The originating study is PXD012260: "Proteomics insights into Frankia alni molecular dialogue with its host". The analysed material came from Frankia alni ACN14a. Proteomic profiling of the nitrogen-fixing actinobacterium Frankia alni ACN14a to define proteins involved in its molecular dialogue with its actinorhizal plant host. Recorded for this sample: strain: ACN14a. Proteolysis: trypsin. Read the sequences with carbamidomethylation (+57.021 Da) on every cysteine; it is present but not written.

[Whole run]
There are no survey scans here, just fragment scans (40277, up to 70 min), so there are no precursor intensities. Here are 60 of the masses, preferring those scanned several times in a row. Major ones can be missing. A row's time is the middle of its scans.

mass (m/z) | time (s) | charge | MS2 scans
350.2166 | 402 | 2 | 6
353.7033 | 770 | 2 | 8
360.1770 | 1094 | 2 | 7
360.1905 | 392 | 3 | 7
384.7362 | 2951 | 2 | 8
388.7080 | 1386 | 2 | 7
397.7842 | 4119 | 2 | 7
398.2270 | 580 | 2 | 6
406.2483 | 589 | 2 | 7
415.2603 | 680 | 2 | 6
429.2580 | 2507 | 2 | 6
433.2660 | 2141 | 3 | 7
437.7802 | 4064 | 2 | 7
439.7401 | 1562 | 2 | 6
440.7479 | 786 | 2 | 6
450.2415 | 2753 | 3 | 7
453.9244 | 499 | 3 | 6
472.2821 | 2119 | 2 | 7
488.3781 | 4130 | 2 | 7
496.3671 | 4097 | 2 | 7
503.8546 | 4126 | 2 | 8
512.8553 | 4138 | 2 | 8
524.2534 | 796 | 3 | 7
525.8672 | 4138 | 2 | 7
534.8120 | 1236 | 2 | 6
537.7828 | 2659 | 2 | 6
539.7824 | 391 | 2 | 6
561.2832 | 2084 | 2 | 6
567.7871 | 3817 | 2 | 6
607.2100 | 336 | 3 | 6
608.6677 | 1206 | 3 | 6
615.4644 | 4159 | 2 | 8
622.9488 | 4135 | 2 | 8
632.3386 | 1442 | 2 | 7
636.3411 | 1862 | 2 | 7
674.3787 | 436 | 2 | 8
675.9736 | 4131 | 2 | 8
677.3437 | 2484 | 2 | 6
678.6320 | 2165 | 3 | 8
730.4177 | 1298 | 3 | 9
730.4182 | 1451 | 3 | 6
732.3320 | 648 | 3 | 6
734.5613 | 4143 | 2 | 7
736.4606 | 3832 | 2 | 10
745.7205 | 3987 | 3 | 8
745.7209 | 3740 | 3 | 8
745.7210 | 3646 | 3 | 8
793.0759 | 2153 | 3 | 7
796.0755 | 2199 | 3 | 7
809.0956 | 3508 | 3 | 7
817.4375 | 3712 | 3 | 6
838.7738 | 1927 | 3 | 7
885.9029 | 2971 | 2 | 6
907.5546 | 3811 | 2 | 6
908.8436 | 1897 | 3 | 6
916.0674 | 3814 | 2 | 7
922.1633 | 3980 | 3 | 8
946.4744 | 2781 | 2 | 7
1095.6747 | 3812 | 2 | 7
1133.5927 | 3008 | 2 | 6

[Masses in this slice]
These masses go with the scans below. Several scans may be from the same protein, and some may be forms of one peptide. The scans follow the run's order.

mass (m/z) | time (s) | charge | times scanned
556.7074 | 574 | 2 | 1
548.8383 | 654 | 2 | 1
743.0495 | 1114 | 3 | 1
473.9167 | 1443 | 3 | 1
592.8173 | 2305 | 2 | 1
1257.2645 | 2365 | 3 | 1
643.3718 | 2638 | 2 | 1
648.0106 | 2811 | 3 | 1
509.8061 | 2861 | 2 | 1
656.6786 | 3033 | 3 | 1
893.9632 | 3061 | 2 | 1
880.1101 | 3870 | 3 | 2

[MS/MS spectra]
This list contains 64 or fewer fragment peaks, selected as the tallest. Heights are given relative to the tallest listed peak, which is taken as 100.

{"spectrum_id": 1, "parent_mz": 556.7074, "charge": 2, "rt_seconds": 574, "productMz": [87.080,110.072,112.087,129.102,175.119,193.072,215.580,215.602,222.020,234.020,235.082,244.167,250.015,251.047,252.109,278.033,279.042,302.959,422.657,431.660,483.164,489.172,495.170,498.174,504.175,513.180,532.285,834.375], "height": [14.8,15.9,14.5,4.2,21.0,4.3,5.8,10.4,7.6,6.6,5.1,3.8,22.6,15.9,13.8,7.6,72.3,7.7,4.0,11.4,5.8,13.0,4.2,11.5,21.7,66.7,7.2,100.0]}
Call: none found

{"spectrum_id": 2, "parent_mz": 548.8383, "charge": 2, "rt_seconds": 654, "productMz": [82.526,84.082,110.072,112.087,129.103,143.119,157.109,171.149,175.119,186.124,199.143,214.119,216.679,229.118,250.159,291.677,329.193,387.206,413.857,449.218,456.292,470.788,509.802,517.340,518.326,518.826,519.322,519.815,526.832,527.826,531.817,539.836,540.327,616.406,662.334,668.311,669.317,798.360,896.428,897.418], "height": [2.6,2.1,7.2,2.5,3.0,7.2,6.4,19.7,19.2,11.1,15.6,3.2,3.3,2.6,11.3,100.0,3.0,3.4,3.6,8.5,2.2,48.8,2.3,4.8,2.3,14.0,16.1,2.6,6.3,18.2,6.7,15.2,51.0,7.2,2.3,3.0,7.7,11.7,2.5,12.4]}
Call: no peptide assigned

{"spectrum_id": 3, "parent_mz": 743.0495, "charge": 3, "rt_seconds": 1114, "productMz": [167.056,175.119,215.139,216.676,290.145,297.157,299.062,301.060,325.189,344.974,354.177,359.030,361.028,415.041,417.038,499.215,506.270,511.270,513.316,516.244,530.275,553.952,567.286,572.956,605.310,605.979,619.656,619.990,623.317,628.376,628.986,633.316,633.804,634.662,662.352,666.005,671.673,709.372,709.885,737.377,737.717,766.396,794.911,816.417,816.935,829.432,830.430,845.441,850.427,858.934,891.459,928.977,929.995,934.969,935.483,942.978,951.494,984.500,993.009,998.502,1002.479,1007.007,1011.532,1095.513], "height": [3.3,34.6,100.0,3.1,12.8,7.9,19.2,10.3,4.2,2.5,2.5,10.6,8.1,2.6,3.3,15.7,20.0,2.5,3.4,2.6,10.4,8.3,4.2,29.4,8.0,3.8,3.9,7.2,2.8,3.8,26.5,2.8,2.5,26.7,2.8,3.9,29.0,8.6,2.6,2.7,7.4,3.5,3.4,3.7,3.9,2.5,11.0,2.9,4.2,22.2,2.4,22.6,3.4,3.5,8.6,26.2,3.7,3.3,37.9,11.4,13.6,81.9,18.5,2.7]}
Call: LRRPSTANDAPTHNGAGPAQPV 90%
Source protein: Membrane protease subunit, stomatin/prohibitin homolog (FRAAL4044, Q0RII2)
Interpreted peaks: 215.139 is y2 | 1007.007 is b20 2+ | 942.978 is b19 2+ | 858.934 is b17 2+ | 506.270 is b9 2+ | 1011.532 is b9 | 998.502 is b20-NH3 2+ | 830.430 is b16 2+ | 709.372 is b13 2+ | 297.157 is PAQ internal | 325.189 is y3-H2O | 850.427 is b17-NH3 2+ | 766.396 is b14 2+ | 794.911 is b15 2+ | 737.377 is prec-NH3 3+ | 516.244 is y11-NH3 2+ | 354.177 is GPAQ internal

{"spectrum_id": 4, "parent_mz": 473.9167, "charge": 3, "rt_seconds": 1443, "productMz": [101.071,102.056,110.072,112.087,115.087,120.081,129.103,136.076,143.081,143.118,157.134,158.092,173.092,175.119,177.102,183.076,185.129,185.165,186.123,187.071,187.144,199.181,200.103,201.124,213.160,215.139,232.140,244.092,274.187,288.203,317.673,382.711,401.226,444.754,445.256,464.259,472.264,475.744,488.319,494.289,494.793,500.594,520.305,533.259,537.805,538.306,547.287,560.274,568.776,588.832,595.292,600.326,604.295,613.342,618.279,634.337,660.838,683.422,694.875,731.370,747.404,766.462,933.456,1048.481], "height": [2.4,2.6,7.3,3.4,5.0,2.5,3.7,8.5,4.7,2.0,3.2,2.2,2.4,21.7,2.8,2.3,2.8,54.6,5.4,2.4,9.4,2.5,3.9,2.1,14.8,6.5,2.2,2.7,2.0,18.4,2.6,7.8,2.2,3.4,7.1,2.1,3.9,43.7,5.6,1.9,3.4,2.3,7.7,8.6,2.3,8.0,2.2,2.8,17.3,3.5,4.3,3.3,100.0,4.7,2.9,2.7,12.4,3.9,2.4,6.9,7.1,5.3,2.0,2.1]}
Call: VIAADGEFQASRR 99%
Source protein: Membrane protease subunit, stomatin/prohibitin homolog (FRAAL4044, Q0RII2)
Interpreted peaks: 604.295 is y11 2+ | 185.165 is a2 | 475.744 is y8 2+ | 175.119 is y1 | 568.776 is y10 2+ | 213.160 is b2 | 660.838 is y12 2+ | 533.259 is y9 2+ | 382.711 is y6 2+ | 115.087 is AA-CO internal | 143.081 is AA internal | 595.292 is y11-H2O 2+ | 200.103 is QA internal | 472.264 is y4-NH3 | 112.087 is imm. R-NH3 | 600.326 is y5-NH3 | 157.134 is IA-CO internal | 185.129 is IA internal | 244.092 is ADG internal | 102.056 is imm. E | 120.081 is imm. F | 187.071 is AD internal | 101.071 is imm. Q | 401.226 is y3-NH3 | 158.092 is y1-NH3 | 1048.481 is y9-NH3 | 933.456 is y8-NH3

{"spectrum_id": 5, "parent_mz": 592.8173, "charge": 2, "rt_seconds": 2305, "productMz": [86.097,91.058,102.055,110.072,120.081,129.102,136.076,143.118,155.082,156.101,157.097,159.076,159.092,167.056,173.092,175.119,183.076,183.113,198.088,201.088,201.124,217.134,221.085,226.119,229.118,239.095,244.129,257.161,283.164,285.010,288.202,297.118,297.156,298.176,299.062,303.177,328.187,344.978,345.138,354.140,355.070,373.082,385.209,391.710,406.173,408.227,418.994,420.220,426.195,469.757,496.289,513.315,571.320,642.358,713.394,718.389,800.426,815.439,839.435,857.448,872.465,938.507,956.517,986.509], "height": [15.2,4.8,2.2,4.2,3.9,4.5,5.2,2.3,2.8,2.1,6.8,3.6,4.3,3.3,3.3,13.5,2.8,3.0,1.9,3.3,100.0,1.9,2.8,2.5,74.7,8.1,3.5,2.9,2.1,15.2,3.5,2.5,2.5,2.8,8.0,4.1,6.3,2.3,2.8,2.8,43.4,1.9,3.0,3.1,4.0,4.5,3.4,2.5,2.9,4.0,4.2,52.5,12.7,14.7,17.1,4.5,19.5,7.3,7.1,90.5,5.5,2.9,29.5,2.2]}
Call: DIVGSAEPLGAR 99%
Source protein: Membrane protease subunit, stomatin/prohibitin homolog (FRAAL4044, Q0RII2)
Interpreted peaks: 201.124 is a2 | 857.448 is y9 | 229.118 is b2 | 513.315 is y5 | 956.517 is y10 | 800.426 is y8 | 713.394 is y7 | 86.097 is imm. L/I | 642.358 is y6 | 175.119 is y1 | 839.435 is y9-H2O | 157.097 is VG internal | 328.187 is b3 | 129.102 is VG-CO internal | 496.289 is y5-NH3 | 303.177 is y3 | 469.757 is y10-H2O 2+ | 159.076 is SA internal | 244.129 is VGS internal | 391.710 is y8-H2O 2+ | 385.209 is b4 | 938.507 is y10-H2O | 345.138 is GSAE internal | 226.119 is VGS-H2O internal | 420.220 is y9-H2O 2+ | 102.055 is imm. E
Further peaks fit a co-eluting peptide: EANGPFGPELR (2+, m/z 593.80): 201.088 is b2 | 288.202 is y2 | 571.320 is y5 | 718.389 is y6 | 815.439 is y7 | 872.465 is y8 | 986.509 is y9

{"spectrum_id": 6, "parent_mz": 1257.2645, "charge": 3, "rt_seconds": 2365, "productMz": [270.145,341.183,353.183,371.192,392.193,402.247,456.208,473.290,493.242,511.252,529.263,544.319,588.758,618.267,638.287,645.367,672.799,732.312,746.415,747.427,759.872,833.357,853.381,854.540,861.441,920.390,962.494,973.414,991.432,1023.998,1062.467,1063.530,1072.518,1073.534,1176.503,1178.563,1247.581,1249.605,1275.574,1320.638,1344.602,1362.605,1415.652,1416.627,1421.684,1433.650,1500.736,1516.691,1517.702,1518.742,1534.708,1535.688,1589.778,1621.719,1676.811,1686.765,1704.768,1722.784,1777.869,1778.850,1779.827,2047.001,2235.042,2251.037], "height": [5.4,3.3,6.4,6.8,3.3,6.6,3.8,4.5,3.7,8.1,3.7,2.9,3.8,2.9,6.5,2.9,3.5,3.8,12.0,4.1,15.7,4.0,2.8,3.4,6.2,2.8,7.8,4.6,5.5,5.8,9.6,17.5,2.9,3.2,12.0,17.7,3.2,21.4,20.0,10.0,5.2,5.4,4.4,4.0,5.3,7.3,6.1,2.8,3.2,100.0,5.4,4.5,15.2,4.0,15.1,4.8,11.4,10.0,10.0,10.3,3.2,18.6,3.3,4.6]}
Call: FFDHANTSAANVSATSTPTATSAPTAADTTDTTAAGAVR with an M+1 precursor 99%
Source protein: Membrane protease subunit, stomatin/prohibitin homolog (FRAAL4044, Q0RII2)
Interpreted peaks: 1518.742 is y16 | 1249.605 is y13 | 1275.574 is b12 | 2047.001 is y22 | 1178.563 is y12 | 1063.530 is y11 | 759.872 is y16 2+ | 1589.778 is y17 | 1676.811 is y18 | 746.415 is y8 | 1176.503 is b11 | 1704.768 is b17-H2O | 1722.784 is b17 | 1777.869 is y19 | 1320.638 is y14 | 1062.467 is b10 | 962.494 is y10 | 1433.650 is b14 | 371.192 is TPTA internal | 402.247 is y4 | 638.287 is b12 2+ | 861.441 is y9 | 1500.736 is y16-H2O | 1023.998 is y22 2+ | 991.432 is b9 | 1534.708 is b15 | 270.145 is PTA internal | 1362.605 is b13 | 1421.684 is y15 | 1344.602 is b13-H2O | 973.414 is b9-H2O | 2251.037 is b23 | 473.290 is y5 | 1415.652 is b14-H2O | 1416.627 is b14-NH3 | 833.357 is b7 | 1621.719 is b16 | 732.312 is b6 | 588.758 is b11 2+ | 456.208 is PTAAD internal | 529.263 is PTATSA internal | 672.799 is b13-H2O 2+ | 2235.042 is y24 | 341.183 is APTA internal | 1247.581 is y27 2+ | 1517.702 is b15-H2O isotope | 618.267 is b5 | 544.319 is y6 | 645.367 is y7 | 920.390 is b8 | 853.381 is b17-NH3 2+ | 1516.691 is b15-H2O

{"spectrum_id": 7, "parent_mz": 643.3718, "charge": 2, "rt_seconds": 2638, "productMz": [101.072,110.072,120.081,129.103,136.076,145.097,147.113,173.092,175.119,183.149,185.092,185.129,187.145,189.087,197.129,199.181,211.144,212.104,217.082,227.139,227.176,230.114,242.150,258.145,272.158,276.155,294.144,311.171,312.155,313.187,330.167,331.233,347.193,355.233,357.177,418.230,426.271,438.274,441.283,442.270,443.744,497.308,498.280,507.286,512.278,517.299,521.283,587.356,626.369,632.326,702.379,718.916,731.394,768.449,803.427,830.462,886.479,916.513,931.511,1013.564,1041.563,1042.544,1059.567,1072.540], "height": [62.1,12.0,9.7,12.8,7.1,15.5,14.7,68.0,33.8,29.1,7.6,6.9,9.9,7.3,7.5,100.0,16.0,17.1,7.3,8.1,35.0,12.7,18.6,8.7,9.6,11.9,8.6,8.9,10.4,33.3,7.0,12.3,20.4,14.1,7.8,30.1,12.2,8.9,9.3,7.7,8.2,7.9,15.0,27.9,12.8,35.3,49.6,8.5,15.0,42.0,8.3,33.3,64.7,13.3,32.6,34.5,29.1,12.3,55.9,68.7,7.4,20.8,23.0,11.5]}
Call: LLQTVVDVAAEK 99%
Source protein: Membrane protease subunit, stomatin/prohibitin homolog (FRAAL4044, Q0RII2)
Interpreted peaks: 199.181 is a2 | 731.394 is y7 | 101.072 is imm. Q | 931.511 is y9 | 521.283 is y10-H2O 2+ | 632.326 is y6 | 517.299 is y5 | 227.176 is b2 | 830.462 is y8 | 418.230 is y4 | 1059.567 is y10 | 1042.544 is y10-NH3 | 347.193 is y3 | 242.150 is LQ internal | 212.104 is QT-H2O internal | 147.113 is y1 | 355.233 is b3 | 129.103 is y1-H2O | 230.114 is QT internal | 276.155 is y2 | 438.274 is b4-H2O | 258.145 is y2-H2O | 357.177 is DVAA internal | 442.270 is LQTV internal | 1041.563 is y10-H2O | 330.167 is y3-NH3
Further peaks fit a co-eluting peptide: TAVPLTDEVIAR (2+, m/z 642.86): 173.092 is b2 | 175.119 is y1 | 587.356 is y5 | 702.379 is y6 | 803.427 is y7 | 916.513 is y8 | 1013.564 is y9

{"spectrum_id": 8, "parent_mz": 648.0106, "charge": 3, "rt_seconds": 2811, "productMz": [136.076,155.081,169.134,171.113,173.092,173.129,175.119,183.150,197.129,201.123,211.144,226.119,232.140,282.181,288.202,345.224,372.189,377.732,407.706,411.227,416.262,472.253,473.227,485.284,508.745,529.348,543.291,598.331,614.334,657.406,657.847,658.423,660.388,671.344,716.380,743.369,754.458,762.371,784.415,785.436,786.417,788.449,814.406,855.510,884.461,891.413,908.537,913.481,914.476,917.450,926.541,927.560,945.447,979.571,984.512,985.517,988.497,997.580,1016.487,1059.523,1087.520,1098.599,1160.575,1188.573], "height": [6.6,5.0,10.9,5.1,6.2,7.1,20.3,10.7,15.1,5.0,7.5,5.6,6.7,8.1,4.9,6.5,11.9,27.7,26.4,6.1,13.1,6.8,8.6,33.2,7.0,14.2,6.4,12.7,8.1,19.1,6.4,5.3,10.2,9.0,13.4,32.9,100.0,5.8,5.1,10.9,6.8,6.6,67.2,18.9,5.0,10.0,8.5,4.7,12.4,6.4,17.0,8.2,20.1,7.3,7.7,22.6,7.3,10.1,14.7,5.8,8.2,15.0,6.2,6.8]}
Call: RLSDAAEAMAATPGALQLR 99%
Source protein: Membrane protease subunit, stomatin/prohibitin homolog (FRAAL4044, Q0RII2)
Interpreted peaks: 754.458 is y7 | 814.406 is b8 | 743.369 is b7 | 377.732 is y7 2+ | 407.706 is b8 2+ | 175.119 is y1 | 945.447 is b9 | 657.406 is y6 | 855.510 is y8 | 926.541 is y9 | 1016.487 is b10 | 529.348 is y4 | 416.262 is y3 | 372.189 is b7 2+ | 997.580 is y10 | 473.227 is b9 2+ | 908.537 is y9-H2O | 1087.520 is b11 | 979.571 is y10-H2O | 173.129 is LS-CO internal | 508.745 is b10 2+ | 1188.573 is b12 | 472.253 is b4 | 543.291 is b5 | 917.450 is a9 | 173.092 is AT internal | 1160.575 is a12 | 1059.523 is a11 | 226.119 is PGA internal | 155.081 is PG internal | 201.123 is LS internal | 884.461 is b18 2+ | 288.202 is y2

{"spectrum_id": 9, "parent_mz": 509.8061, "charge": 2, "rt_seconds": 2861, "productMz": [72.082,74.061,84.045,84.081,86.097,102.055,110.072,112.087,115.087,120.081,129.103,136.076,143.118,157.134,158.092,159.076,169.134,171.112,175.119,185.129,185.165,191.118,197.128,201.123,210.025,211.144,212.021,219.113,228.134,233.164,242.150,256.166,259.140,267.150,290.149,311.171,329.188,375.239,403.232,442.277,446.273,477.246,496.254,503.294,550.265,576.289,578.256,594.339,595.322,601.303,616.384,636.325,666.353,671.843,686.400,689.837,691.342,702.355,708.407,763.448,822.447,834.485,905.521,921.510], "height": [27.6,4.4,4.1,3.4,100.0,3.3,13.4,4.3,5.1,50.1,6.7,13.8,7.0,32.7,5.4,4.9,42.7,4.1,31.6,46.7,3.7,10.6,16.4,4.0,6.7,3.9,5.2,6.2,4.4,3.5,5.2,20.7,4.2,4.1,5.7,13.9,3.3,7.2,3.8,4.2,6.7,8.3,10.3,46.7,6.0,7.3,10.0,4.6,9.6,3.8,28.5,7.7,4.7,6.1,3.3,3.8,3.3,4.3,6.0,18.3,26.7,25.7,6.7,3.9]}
Call: LAAFLGAVTR 99%
Source protein: Transcriptional regulator (FRAAL1981, Q0RPA2)
Interpreted peaks: 86.097 is imm. L/I | 120.081 is imm. F | 185.129 is b2 | 503.294 is y5 | 157.134 is a2 | 175.119 is y1 | 616.384 is y6 | 72.082 is imm. V | 834.485 is y8 | 256.166 is b3 | 763.448 is y7 | 191.118 is AF-CO internal | 375.239 is y3 | 143.118 is LG-CO internal | 905.521 is y9 | 446.273 is y4 | 219.113 is AF internal | 290.149 is AAF internal | 158.092 is y1-NH3 | 242.150 is LGA internal | 74.061 is imm. T | 228.134 is GAV internal | 112.087 is imm. R-NH3 | 259.140 is y2-NH3 | 171.112 is LG internal | 201.123 is VT internal | 403.232 is b4

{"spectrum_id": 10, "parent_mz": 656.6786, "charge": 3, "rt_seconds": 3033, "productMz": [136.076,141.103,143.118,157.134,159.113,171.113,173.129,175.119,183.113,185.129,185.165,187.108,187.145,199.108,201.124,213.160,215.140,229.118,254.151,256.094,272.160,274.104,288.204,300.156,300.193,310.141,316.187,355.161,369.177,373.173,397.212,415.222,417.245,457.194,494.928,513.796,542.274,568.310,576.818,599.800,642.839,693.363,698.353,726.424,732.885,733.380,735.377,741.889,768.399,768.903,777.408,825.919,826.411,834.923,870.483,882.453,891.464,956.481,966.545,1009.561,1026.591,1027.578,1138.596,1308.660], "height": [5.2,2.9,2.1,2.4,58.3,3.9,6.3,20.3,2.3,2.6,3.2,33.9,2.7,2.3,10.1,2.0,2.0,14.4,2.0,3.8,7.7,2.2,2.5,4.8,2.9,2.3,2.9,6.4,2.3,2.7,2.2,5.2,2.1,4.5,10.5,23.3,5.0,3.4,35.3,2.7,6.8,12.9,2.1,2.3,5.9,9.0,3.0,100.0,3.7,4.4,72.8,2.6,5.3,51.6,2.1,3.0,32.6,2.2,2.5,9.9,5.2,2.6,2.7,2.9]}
Call: SVIDAPTEEPWGLRIER 99%
Source protein: Membrane protease subunit, stomatin/prohibitin homolog (FRAAL4044, Q0RII2)
Interpreted peaks: 741.889 is y12 2+ | 777.408 is y13 2+ | 159.113 is a2 | 834.923 is y14 2+ | 187.108 is b2 | 891.464 is y15 2+ | 513.796 is y8 2+ | 175.119 is y1 | 229.118 is ID internal | 693.363 is y11 2+ | 201.124 is ID-CO internal | 1009.561 is y8-NH3 | 733.380 is y12-NH3 2+ | 642.839 is y10 2+ | 732.885 is y12-H2O 2+ | 826.411 is y14-NH3 2+ | 1026.591 is y8 | 415.222 is b4 | 300.156 is IDA internal | 457.194 is PTEE internal | 768.903 is y13-H2O 2+ isotope | 171.113 is GL internal | 768.399 is y13-H2O 2+ | 185.165 is VI-CO internal | 882.453 is y15-H2O 2+ | 300.193 is b3 | 1138.596 is y9-NH3 | 825.919 is y14-H2O 2+ | 726.424 is y6-NH3 | 199.108 is PT internal | 397.212 is b4-H2O | 143.118 is GL-CO internal | 417.245 is y3 | 213.160 is VI internal

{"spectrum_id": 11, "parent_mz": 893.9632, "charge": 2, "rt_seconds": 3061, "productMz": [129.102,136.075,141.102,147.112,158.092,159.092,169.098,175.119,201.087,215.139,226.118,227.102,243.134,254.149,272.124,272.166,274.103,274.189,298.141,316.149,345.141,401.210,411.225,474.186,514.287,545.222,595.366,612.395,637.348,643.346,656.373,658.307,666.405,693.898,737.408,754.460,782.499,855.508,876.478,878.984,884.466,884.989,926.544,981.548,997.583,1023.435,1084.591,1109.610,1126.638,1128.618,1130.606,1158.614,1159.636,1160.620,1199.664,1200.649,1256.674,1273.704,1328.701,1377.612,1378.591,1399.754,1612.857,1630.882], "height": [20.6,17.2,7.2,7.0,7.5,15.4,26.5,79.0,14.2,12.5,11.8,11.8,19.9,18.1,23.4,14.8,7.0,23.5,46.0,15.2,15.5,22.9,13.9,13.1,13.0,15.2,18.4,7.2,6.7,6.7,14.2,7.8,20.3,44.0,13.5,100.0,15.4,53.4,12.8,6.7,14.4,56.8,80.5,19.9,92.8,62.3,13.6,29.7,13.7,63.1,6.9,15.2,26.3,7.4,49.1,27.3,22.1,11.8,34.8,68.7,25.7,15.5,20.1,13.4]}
Call: LSDAAEAMAATPGALQLR with an M+1 precursor 99%
Source protein: Membrane protease subunit, stomatin/prohibitin homolog (FRAAL4044, Q0RII2)
Interpreted peaks: 754.460 is y7 | 997.583 is y10 | 926.544 is y9 | 175.119 is y1 | 1128.618 is y11 | 855.508 is y8 | 1199.664 is y12 | 298.141 is b3-H2O | 1328.701 is y13 | 272.124 is AAE internal | 345.141 is SDAA internal | 1399.754 is y14 | 316.149 is b3 | 884.466 is prec-H2O 2+ | 201.087 is AE internal | 226.118 is PGA internal | 658.307 is b7 | 158.092 is y1-NH3 | 274.103 is SDA internal

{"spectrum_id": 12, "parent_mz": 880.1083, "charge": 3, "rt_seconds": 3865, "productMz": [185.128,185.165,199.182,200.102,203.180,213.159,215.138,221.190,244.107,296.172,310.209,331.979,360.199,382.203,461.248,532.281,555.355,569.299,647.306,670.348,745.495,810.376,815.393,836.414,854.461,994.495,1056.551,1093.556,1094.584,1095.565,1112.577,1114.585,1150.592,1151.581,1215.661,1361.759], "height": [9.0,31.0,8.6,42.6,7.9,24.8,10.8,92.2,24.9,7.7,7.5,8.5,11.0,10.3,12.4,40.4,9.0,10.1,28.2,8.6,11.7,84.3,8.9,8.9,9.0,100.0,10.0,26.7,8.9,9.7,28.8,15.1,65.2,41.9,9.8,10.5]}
Call: no confident match
A peptide near this m/z would explain some peaks: AQLNAATTTVQGSGWGVLAYDATGQR (3+, m/z 879.44): 200.102 is b2 | 360.199 is y3 | 461.248 is y4 | 532.281 is y5 | 647.306 is y6 | 670.348 is b7 | 810.376 is y7 | 994.495 is y9 | 1150.592 is y11

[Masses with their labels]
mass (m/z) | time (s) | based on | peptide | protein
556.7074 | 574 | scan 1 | unknown | -
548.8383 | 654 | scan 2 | unknown | -
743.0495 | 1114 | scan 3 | LRRPSTANDAPTHNGAGPAQPV | Membrane protease subunit, stomatin/prohibitin homolog (Q0RII2)
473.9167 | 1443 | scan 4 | VIAADGEFQASRR | Membrane protease subunit, stomatin/prohibitin homolog (Q0RII2)
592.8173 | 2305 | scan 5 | DIVGSAEPLGAR | Membrane protease subunit, stomatin/prohibitin homolog (Q0RII2)
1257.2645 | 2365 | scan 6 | FFDHANTSAANVSATSTPTATSAPTAADTTDTTAAGAVR with an M+1 precursor | Membrane protease subunit, stomatin/prohibitin homolog (Q0RII2)
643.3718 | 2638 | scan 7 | LLQTVVDVAAEK | Membrane protease subunit, stomatin/prohibitin homolog (Q0RII2)
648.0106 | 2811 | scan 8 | RLSDAAEAMAATPGALQLR | Membrane protease subunit, stomatin/prohibitin homolog (Q0RII2)
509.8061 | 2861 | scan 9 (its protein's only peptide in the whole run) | LAAFLGAVTR | Transcriptional regulator (Q0RPA2) (rests on one peptide)
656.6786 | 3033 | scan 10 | SVIDAPTEEPWGLRIER | Membrane protease subunit, stomatin/prohibitin homolog (Q0RII2)
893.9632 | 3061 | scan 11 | LSDAAEAMAATPGALQLR with an M+1 precursor | Membrane protease subunit, stomatin/prohibitin homolog (Q0RII2)
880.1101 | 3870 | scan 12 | unknown | -

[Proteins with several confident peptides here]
- Scans 3, 4, 5, 6, 7, 8, 10 and 11: 8 peptides of Membrane protease subunit, stomatin/prohibitin homolog (FRAAL4044, Q0RII2). These scans cover residues 144-160, 190-232, 247-285, 291-302 and 305-326 of its 326 residues.